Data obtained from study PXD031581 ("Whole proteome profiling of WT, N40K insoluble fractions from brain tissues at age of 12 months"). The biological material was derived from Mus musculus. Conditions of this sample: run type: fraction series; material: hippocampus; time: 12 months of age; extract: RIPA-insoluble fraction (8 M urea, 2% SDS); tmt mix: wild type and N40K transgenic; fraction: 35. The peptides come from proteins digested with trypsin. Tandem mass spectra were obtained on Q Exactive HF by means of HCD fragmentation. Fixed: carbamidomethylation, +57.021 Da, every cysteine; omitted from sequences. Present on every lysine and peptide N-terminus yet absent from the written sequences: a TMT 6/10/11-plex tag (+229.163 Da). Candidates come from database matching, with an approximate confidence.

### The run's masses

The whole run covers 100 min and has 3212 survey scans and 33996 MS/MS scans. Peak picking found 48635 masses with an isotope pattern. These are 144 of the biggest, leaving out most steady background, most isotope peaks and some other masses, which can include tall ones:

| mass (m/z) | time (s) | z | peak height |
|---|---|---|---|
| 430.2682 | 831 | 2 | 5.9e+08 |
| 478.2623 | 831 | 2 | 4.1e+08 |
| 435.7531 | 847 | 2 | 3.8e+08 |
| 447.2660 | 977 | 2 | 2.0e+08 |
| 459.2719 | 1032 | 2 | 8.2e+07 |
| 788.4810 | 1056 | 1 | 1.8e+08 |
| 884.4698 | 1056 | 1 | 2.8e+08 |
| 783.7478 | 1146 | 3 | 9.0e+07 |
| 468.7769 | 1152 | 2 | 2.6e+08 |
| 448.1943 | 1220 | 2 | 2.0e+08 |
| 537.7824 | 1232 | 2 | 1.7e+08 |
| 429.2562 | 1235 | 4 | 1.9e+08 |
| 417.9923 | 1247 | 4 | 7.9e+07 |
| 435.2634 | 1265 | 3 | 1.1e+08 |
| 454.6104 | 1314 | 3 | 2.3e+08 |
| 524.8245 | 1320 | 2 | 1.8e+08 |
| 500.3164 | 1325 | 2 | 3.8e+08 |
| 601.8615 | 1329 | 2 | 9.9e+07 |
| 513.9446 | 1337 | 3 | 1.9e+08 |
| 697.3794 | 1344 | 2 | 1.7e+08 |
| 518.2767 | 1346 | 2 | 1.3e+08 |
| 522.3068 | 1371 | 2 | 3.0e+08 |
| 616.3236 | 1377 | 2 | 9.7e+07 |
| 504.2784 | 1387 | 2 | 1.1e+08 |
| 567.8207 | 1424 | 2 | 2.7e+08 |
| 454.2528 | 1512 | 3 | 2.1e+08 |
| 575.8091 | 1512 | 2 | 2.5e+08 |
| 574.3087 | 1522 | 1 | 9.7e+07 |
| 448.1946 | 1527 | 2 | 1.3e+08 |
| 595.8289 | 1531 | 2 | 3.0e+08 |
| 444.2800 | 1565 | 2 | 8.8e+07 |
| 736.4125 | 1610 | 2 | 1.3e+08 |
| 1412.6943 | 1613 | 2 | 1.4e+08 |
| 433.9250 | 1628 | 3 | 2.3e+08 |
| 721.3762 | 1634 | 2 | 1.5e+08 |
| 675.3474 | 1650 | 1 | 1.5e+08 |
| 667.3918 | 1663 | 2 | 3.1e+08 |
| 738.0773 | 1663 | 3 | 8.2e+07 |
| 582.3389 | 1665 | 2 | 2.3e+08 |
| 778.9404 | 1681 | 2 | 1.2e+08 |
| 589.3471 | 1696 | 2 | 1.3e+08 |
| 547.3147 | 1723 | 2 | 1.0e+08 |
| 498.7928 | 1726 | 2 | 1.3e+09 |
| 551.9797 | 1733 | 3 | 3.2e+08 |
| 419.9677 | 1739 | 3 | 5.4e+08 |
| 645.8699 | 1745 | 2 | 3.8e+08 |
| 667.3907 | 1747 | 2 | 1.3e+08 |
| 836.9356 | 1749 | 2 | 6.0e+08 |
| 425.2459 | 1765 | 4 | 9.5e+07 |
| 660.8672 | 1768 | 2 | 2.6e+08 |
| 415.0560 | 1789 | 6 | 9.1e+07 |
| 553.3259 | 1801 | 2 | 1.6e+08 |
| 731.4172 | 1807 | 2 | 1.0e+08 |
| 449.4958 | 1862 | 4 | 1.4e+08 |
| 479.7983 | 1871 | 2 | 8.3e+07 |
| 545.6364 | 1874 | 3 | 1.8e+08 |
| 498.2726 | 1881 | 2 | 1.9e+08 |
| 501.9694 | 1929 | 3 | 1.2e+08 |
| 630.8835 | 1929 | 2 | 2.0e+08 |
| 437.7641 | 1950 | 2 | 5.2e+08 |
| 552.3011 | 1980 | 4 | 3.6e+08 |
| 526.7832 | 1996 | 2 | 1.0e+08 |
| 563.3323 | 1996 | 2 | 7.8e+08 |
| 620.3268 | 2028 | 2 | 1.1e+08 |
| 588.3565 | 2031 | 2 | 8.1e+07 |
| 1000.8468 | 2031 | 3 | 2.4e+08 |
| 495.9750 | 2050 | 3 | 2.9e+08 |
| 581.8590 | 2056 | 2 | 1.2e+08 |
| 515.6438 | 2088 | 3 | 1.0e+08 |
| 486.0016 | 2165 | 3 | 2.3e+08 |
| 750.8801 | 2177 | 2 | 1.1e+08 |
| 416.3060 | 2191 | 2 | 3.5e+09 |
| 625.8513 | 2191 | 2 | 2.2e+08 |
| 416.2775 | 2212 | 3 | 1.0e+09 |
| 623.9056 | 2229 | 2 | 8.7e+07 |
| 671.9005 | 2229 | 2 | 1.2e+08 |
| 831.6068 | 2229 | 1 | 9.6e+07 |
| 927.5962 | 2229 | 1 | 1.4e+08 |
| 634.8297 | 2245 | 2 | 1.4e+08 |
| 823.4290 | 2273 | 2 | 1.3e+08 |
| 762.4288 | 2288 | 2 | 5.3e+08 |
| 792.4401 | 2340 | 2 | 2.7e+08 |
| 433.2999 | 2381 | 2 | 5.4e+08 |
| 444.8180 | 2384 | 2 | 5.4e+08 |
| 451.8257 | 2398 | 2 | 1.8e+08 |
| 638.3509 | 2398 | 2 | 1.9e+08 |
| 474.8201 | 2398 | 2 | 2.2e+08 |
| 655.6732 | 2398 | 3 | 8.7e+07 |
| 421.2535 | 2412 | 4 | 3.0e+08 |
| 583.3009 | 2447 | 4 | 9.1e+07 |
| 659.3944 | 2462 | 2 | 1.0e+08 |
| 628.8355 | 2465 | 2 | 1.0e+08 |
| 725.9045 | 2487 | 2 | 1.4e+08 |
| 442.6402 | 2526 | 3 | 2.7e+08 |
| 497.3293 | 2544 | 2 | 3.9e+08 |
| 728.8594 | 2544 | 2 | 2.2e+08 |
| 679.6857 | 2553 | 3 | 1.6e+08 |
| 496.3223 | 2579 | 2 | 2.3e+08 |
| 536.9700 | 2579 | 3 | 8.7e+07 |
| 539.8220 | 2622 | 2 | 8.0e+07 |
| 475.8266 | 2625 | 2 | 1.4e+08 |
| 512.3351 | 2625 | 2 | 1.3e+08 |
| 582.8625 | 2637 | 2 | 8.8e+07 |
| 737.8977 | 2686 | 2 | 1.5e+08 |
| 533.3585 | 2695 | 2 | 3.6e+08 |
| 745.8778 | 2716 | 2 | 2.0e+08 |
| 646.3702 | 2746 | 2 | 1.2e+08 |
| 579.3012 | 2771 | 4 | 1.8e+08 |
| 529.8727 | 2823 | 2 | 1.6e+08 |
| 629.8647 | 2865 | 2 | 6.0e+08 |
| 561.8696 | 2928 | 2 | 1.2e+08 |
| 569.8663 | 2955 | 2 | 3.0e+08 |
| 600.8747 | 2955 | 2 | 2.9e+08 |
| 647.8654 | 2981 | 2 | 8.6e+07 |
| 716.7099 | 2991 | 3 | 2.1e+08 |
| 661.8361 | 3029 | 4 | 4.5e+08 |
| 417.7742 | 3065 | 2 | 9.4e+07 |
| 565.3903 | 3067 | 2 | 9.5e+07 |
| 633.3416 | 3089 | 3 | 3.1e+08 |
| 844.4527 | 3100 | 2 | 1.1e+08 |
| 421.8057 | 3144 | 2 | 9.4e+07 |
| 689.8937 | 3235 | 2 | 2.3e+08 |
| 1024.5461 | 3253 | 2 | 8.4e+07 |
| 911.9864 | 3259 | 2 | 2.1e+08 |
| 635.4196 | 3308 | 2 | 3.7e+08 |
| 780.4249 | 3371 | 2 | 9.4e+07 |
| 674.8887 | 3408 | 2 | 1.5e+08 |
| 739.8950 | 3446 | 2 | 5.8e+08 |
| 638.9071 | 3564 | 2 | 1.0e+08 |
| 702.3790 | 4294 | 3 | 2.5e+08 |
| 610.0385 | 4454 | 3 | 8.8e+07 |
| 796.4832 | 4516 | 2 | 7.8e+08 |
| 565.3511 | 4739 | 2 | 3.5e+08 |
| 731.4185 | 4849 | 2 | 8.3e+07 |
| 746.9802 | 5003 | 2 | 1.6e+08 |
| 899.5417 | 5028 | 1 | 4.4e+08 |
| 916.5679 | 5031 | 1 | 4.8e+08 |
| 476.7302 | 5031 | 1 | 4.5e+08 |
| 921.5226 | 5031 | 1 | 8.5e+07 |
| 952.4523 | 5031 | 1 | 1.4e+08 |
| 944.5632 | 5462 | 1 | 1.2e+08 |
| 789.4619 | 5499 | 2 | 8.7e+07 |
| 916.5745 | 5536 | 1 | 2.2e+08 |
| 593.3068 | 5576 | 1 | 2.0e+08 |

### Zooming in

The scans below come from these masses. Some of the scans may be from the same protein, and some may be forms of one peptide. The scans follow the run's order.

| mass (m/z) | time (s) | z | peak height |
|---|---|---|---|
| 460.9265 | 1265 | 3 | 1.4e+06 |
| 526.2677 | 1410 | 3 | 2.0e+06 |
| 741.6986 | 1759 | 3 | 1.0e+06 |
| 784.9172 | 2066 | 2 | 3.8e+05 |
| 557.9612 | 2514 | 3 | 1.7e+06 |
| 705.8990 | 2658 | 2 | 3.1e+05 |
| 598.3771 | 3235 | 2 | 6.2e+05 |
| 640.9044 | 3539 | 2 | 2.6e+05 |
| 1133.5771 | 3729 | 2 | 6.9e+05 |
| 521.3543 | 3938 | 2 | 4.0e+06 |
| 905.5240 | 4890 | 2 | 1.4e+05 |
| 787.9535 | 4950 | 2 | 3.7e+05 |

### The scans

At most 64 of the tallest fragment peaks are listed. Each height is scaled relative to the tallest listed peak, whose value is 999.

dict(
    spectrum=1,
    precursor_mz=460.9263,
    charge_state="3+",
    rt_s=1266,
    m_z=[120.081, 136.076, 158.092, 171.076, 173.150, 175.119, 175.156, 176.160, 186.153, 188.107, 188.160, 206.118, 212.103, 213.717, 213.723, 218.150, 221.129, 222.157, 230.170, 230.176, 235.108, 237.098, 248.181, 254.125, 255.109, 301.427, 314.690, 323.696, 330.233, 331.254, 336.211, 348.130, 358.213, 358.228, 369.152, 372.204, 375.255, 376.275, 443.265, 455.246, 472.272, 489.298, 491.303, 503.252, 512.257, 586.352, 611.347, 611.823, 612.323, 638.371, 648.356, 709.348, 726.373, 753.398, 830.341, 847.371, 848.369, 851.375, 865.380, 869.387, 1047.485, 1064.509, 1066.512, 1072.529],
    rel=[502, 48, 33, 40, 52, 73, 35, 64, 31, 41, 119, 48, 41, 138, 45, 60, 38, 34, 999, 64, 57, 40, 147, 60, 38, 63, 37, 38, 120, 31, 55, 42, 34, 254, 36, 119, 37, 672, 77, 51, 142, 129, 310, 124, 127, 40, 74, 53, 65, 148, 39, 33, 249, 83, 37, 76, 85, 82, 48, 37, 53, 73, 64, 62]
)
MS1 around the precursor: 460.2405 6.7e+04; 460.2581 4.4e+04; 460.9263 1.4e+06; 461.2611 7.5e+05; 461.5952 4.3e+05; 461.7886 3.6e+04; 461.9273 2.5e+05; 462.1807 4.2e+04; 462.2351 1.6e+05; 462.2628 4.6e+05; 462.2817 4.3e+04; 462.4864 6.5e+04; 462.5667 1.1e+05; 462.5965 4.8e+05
Call: QNRDFDK
ID confidence: 99%
What each peak is: y1 at 376.275, y2 at 491.303, y3 at 638.371, y4 at 753.398, b1 at 358.228, b2 at 472.272, b3^2 at 314.690, b4^2 at 372.204, b6^2 at 503.252, b3-NH3 at 611.347, b4-NH3 at 726.373, a1 at 330.233, imm F at 120.081, cleaved tag at 230.170

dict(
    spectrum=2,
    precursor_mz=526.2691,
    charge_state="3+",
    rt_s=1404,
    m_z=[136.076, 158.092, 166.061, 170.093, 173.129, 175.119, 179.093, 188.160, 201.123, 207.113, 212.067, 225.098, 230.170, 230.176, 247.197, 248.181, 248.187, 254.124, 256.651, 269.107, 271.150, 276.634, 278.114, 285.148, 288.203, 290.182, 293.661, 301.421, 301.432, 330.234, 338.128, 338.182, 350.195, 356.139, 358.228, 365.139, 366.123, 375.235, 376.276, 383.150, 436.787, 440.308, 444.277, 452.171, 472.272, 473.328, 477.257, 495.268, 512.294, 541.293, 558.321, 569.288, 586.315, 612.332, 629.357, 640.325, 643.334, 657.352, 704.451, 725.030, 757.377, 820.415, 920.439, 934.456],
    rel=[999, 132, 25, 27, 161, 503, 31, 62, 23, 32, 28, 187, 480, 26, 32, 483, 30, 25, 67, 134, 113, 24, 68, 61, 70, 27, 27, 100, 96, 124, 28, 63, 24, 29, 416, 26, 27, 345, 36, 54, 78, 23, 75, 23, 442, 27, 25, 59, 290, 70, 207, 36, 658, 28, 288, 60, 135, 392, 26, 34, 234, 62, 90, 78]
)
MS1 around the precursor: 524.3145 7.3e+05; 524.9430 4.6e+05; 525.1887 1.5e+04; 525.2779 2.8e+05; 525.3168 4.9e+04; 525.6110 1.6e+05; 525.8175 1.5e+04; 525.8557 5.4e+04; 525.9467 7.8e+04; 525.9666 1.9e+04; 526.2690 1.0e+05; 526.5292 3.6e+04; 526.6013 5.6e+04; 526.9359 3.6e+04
Call: QNNAYNMHSIR
ID confidence: 99%
What each peak is: y1 at 175.119, y2 at 288.203, y3 at 375.235, y4 at 512.294, y4^2 at 256.651, y5 at 643.334, y6 at 757.377, y7 at 920.439, b1 at 358.228, b2 at 472.272, b3 at 586.315, b4 at 657.352, b5 at 820.415, b6 at 934.456, y1-NH3 at 158.092, y4-NH3 at 495.268, b3-NH3 at 569.288, b4-NH3 at 640.325, a1 at 330.234, a2 at 444.277, a3 at 558.321, a4 at 629.357, SI-CO internal at 173.129, SI internal at 201.123, HS internal at 225.098, MH internal at 269.107, YN internal at 278.114, MHS-H2O internal at 338.128, HSI internal at 338.182, MHS internal at 356.139, NMH internal at 383.150, imm Y at 136.076, cleaved tag at 230.170

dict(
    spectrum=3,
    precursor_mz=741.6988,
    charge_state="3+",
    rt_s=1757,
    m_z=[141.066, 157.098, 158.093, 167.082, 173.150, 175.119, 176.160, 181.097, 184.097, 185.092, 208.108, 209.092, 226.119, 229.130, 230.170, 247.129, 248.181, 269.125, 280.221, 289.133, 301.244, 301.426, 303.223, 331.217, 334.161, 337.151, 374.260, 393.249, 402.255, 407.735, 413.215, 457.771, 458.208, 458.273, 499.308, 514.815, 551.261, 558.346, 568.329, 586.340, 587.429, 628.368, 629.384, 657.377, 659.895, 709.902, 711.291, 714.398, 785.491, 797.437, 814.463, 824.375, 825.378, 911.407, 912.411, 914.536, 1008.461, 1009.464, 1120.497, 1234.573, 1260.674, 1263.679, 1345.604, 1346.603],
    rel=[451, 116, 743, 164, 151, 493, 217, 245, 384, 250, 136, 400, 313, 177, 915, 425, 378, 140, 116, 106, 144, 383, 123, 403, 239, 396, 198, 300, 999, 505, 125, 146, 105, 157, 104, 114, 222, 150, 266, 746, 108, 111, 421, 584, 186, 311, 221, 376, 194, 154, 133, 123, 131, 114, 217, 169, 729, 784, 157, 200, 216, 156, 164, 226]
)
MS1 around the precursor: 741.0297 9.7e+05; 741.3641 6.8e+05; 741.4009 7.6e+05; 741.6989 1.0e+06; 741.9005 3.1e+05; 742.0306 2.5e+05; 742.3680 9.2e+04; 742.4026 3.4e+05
Call: TAPSAGM[+15.9949]QPQPSLCSSAMR selected as M+1
ID confidence: 80%
Other candidates: TAPSAGMQP[+15.9949]QPSLCSSAMR selected as M+1, probability 5%
Same sequence; the site is what is uncertain.
What each peak is, assuming the first: y1 at 175.119, y5 at 551.261, y6 at 711.291, y7 at 824.375, y8 at 911.407, y9 at 1008.461, b1 at 331.217, b2 at 402.255, b3 at 499.308, b4 at 586.340, b5 at 657.377, b6 at 714.398, y1-NH3 at 158.093, y2-NH3 at 289.133, b4-H2O at 568.329, b7-CH4SO at 797.437, a1 at 303.223, a2 at 374.260, a4 at 558.346, a5 at 629.384, PSLC internal at 458.208, cleaved tag at 230.170, y7 iso1 at 825.378, y8 iso1 at 912.411, y9 iso1 at 1009.464

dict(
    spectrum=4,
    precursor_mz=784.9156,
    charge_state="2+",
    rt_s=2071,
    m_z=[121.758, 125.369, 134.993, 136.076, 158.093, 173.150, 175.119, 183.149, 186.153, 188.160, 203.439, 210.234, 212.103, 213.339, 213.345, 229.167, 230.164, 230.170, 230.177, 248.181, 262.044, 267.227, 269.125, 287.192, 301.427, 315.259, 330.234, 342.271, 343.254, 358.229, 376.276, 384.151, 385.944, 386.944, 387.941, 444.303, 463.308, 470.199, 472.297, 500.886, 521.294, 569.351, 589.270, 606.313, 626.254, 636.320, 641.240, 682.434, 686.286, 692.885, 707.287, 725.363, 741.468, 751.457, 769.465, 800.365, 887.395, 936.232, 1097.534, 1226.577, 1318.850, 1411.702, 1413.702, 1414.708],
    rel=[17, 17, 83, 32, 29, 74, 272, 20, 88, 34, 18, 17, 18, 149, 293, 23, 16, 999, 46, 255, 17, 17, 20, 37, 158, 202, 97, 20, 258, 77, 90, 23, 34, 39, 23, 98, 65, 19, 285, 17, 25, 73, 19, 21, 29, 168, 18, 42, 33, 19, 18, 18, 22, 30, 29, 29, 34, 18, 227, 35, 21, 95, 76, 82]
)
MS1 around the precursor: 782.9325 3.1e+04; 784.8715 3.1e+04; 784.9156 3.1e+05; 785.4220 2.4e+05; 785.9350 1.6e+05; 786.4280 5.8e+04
Call: IEPISPNGNQDR
ID confidence: 99%
What each peak is: y1 at 175.119, y5 at 589.270, y7 at 800.365, y8 at 887.395, y10 at 1097.534, y11 at 1226.577, b1 at 343.254, b2 at 472.297, b3 at 569.351, b4 at 682.434, b5 at 769.465, y1-NH3 at 158.093, y6-NH3 at 686.286, b5-H2O at 751.457, a1 at 315.259, a2 at 444.303, a5 at 741.468, PNG internal at 269.125, PNGNQD internal at 626.254, cleaved tag at 230.170

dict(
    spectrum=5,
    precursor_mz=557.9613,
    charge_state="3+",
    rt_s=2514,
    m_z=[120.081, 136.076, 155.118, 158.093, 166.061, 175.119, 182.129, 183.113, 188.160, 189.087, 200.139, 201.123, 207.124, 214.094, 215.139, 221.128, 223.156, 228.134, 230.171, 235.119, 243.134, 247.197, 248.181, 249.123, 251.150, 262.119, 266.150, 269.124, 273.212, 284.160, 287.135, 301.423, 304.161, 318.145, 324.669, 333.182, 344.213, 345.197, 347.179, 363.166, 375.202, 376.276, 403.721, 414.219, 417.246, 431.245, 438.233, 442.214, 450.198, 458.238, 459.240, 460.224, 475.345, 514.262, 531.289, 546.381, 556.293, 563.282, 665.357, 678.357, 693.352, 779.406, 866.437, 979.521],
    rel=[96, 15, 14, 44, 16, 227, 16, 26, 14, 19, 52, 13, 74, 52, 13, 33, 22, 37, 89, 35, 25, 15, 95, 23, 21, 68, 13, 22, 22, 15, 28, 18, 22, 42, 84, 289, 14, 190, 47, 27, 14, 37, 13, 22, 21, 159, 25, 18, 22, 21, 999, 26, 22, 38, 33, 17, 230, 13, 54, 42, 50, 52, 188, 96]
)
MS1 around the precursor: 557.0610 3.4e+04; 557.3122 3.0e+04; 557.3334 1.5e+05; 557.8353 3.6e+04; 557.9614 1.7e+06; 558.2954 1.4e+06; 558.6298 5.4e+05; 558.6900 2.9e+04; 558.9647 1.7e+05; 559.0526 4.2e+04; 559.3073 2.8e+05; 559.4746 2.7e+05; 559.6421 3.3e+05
Call: DNPHLSTFNLER
ID confidence: 99%
What each peak is: y1 at 175.119, y2 at 304.161, y3 at 417.246, y4 at 531.289, y4^2 at 266.150, y5 at 678.357, y6 at 779.406, y7 at 866.437, y8 at 979.521, b1 at 345.197, b2 at 459.240, b3 at 556.293, b4 at 693.352, b4^2 at 347.179, b5^2 at 403.721, y1-NH3 at 158.093, y2-NH3 at 287.135, y4-NH3 at 514.262, b2-NH3 at 442.214, b6-H2O^2 at 438.233, a2 at 431.245, a4 at 665.357, LS-H2O internal at 183.113, ST internal at 189.087, NL-CO internal at 200.139, LS internal at 201.123, PH-CO internal at 207.124, LE-CO internal at 215.139, TF-CO internal at 221.128, HL-CO internal at 223.156, NL internal at 228.134, PH internal at 235.119, LE internal at 243.134, TF internal at 249.123, HL internal at 251.150, FN internal at 262.119, TFN internal at 363.166, FNL internal at 375.202, STFN internal at 450.198, imm F at 120.081, cleaved tag at 230.171

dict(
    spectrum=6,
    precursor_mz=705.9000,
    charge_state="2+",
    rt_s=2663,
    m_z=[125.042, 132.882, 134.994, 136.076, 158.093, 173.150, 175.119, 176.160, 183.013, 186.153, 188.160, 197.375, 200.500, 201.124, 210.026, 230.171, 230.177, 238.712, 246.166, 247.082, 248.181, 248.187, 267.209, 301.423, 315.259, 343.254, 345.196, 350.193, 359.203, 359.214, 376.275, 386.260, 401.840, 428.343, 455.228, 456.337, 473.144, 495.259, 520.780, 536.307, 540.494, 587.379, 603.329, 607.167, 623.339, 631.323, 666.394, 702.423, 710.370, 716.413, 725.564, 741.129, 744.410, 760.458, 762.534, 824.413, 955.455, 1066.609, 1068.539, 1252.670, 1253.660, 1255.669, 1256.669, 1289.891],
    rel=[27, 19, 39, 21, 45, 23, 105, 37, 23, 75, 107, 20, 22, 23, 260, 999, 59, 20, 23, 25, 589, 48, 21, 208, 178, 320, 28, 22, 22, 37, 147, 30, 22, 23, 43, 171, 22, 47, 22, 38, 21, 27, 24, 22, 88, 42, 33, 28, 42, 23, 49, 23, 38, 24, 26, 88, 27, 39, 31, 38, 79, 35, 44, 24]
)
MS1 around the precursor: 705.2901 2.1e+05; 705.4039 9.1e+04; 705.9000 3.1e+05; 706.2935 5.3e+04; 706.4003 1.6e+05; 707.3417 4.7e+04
Call: LLMNSSCK
ID confidence: 99%
What each peak is: y1 at 376.275, y2 at 536.307, y3 at 623.339, y4 at 710.370, y5 at 824.413, y6 at 955.455, y7 at 1068.539, b1 at 343.254, b2 at 456.337, b3 at 587.379, a1 at 315.259, a2 at 428.343, cleaved tag at 230.171

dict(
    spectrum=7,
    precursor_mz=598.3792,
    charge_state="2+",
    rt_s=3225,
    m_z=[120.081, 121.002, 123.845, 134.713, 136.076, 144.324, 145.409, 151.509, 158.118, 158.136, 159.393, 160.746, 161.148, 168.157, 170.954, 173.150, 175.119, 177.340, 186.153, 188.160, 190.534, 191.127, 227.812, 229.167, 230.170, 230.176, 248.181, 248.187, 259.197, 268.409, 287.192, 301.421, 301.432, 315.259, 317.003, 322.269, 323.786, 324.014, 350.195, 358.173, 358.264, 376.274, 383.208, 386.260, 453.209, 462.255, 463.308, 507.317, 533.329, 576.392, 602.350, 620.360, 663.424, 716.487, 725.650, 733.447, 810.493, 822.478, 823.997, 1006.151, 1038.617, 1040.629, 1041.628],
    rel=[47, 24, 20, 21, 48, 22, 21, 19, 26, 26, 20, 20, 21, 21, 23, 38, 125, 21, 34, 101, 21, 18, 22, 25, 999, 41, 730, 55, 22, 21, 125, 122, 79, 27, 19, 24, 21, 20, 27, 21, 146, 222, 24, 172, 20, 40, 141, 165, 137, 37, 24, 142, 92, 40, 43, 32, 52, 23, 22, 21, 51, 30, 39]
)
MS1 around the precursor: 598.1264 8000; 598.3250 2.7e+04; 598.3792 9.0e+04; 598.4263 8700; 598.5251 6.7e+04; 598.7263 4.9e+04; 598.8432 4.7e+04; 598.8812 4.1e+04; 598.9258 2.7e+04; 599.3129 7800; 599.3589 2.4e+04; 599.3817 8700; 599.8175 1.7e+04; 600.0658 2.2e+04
Call: GVFSISK
ID confidence: 99%
What each peak is: y1 at 376.274, y2 at 463.308, y3 at 576.392, y4 at 663.424, y5 at 810.493, b1 at 287.192, b2 at 386.260, b3 at 533.329, b4 at 620.360, b5 at 733.447, b4-H2O at 602.350, a1 at 259.197, a2 at 358.264, imm F at 120.081, cleaved tag at 230.170

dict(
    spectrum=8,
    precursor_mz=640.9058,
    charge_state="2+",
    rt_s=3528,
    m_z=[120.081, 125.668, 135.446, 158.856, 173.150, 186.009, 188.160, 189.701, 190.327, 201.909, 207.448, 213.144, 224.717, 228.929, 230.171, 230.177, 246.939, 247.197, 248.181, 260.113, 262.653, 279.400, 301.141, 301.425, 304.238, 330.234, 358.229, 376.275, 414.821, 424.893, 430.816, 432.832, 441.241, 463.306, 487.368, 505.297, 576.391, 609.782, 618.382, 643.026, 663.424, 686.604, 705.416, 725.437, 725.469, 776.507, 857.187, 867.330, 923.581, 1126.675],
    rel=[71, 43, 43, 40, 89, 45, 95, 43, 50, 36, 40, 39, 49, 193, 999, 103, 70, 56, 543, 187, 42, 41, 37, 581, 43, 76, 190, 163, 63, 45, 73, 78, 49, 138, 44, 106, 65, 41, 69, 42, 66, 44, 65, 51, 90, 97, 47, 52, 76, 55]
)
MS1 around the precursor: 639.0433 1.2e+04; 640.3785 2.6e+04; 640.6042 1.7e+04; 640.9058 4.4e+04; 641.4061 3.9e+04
Call: QFLSISK
ID confidence: 99%
What each peak is: y1 at 376.275, y2 at 463.306, y3 at 576.391, y4 at 663.424, y5 at 776.507, y6 at 923.581, b1 at 358.229, b2 at 505.297, b3 at 618.382, b4 at 705.416, a1 at 330.234, imm F at 120.081, cleaved tag at 230.171

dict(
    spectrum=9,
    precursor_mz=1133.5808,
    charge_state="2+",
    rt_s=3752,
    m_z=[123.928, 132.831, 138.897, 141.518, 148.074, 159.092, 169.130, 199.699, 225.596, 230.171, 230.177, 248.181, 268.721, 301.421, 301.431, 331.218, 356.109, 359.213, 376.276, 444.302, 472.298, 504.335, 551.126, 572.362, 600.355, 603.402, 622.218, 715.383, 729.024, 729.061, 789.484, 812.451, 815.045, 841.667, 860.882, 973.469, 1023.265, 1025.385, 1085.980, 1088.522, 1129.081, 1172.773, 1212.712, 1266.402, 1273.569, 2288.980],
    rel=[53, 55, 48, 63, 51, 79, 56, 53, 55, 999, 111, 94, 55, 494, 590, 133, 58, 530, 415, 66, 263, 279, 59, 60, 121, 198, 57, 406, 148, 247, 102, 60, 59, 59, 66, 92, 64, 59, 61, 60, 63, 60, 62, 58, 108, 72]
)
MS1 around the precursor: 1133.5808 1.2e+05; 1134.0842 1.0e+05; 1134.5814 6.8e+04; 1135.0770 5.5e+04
Call: ELQDEESGSCLWVQK
ID confidence: 99%
What each peak is: y1 at 376.276, y2 at 504.335, y3 at 603.402, y4 at 789.484, b1 at 359.213, b2 at 472.298, b3 at 600.355, b4 at 715.383, b6 at 973.469, a1 at 331.218, a2 at 444.302, a3 at 572.362, imm W at 159.092, cleaved tag at 230.171

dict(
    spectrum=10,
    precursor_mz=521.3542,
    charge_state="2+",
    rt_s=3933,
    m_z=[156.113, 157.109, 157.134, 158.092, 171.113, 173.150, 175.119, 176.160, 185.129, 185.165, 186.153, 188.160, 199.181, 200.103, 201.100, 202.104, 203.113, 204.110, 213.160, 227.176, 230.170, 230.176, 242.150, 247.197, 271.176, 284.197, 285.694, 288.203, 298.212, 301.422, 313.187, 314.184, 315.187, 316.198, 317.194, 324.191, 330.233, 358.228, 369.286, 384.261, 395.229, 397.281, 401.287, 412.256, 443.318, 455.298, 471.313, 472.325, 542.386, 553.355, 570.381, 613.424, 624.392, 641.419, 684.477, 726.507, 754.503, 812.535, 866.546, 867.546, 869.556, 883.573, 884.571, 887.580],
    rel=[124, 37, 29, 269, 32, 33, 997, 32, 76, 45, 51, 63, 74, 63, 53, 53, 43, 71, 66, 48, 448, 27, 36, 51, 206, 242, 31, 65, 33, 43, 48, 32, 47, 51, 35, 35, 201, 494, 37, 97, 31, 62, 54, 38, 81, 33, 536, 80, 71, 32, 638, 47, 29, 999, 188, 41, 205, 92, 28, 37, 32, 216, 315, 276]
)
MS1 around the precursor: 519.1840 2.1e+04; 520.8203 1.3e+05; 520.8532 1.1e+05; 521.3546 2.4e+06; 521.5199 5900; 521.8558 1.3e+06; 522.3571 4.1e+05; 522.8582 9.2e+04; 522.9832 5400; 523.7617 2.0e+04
Call: QLVALLR
ID confidence: 50%
Other candidates: QLVALIR, probability 50%
Leucine and isoleucine cannot be told apart here.
What each peak is, assuming the first: y1 at 175.119, y2 at 288.203, y3 at 401.287, y4 at 472.325, y6 at 684.477, b1 at 358.228, b2 at 471.313, b3 at 570.381, b4 at 641.419, b5 at 754.503, y1-H2O at 157.109, y1-NH3 at 158.092, y2-NH3 at 271.176, y3-NH3 at 384.261, y4-NH3 at 455.298, b3-NH3 at 553.355, b4-NH3 at 624.392, a1 at 330.233, a2 at 443.318, a3 at 542.386, a4 at 613.424, a5 at 726.507, AL-CO internal at 157.134, VA internal at 171.113, AL internal at 185.129, LV-CO internal at 185.165, LL-CO internal at 199.181, LV internal at 213.160, LL internal at 227.176, LVA internal at 284.197, ALL internal at 298.212, LVAL internal at 397.281, cleaved tag at 230.170

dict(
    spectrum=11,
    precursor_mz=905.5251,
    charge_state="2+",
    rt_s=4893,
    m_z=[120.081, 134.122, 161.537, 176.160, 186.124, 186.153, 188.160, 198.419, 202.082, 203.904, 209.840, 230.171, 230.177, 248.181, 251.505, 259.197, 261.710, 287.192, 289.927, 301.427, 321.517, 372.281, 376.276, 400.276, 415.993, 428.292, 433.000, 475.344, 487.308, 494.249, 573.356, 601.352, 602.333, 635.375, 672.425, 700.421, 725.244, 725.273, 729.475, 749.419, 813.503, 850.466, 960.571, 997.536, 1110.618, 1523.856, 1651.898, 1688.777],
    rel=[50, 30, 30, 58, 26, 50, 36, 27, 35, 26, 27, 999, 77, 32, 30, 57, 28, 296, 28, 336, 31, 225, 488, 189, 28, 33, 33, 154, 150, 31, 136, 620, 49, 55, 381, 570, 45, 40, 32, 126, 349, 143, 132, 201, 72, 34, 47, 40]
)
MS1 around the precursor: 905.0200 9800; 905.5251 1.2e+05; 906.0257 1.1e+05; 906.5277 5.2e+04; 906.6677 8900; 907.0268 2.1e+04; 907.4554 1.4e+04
Call: GLSNVLFTNCVK
ID confidence: 90%
What each peak is: y1 at 376.276, y2 at 475.344, y3 at 635.375, y4 at 749.419, y5 at 850.466, y6 at 997.536, y7 at 1110.618, y11 at 1523.856, b1 at 287.192, b2 at 400.276, b3 at 487.308, b4 at 601.352, b5 at 700.421, b6 at 813.503, b7 at 960.571, a1 at 259.197, a2 at 372.281, a4 at 573.356, a5 at 672.425, SN internal at 202.082, imm F at 120.081, cleaved tag at 230.171

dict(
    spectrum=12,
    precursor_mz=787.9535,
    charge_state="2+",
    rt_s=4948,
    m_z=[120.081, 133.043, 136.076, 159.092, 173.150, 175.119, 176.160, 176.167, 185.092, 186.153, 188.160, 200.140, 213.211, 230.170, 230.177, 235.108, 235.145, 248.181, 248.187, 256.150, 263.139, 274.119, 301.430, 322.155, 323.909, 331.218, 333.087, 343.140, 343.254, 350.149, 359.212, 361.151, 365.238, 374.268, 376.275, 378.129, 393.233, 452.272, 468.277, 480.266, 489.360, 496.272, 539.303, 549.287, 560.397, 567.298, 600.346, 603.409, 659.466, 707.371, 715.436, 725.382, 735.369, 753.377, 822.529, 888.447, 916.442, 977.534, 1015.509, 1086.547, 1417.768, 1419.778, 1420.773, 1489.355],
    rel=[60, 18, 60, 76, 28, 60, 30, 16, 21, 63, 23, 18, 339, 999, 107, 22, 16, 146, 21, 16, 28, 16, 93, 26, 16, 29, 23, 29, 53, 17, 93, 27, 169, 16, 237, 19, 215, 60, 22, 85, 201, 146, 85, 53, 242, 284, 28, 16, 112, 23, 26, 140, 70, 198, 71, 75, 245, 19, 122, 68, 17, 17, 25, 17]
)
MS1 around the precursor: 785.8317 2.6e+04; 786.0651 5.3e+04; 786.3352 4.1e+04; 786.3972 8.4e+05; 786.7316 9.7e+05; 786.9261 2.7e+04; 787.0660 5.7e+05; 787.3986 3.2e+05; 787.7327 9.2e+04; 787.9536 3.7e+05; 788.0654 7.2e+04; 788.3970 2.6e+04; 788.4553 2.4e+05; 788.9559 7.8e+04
Call: YSSWYVALK
ID confidence: 99%
What each peak is: y1 at 376.275, y2 at 489.360, y3 at 560.397, y4 at 659.466, y5 at 822.529, b1 at 393.233, b2 at 480.266, b3 at 567.298, b4 at 753.377, b5 at 916.442, b6 at 1015.509, b7 at 1086.547, b3-H2O at 549.287, b4-H2O at 735.369, a1 at 365.238, a2 at 452.272, a3 at 539.303, a4 at 725.382, a5 at 888.447, YV-CO internal at 235.145, YV internal at 263.139, SW internal at 274.119, WY-CO internal at 322.155, SSW-H2O internal at 343.140, WY internal at 350.149, SSW internal at 361.151, imm Y at 136.076, imm W at 159.092, cleaved tag at 230.170

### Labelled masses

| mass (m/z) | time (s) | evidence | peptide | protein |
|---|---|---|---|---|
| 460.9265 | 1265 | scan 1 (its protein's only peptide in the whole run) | QNRDFDK | Rasgrf1 (or a close relative) (rests on one peptide) |
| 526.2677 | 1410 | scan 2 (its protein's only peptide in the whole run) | QNNAYNMHSIR | Ppp2r5a (rests on one peptide) |
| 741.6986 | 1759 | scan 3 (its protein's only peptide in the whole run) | TAPSAGM[+15.9949]QPQPSLCSSAMR selected as M+1 (site uncertain) | Camk2g (rests on one peptide) |
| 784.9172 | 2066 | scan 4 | IEPISPNGNQDR | gag |
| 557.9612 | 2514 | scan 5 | DNPHLSTFNLER | Frmpd4 |
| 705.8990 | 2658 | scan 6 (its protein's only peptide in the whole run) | LLMNSSCK | Tnip1 (rests on one peptide) |
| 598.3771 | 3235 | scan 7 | GVFSISK | gag |
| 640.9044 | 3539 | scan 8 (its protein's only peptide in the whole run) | QFLSISK | Efcab6 (rests on one peptide) |
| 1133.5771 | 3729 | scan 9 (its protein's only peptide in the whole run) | ELQDEESGSCLWVQK | Ddn (rests on one peptide) |
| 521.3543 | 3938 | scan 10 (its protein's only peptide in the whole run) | QLVALLR (I or L uncertain) | Minpp1 (or a close relative) (rests on one peptide) |
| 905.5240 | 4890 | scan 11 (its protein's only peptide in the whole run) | GLSNVLFTNCVK | Mtg1 (rests on one peptide) |
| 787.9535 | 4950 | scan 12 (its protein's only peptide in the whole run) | YSSWYVALK | Fgf2 (rests on one peptide) |

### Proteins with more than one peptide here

- Scans 4 and 7: 2 peptides of human endogenous retrovirus K endopeptidase (gag, Q61213). These scans cover residues 628-634 and 810-821 of its 827 residues.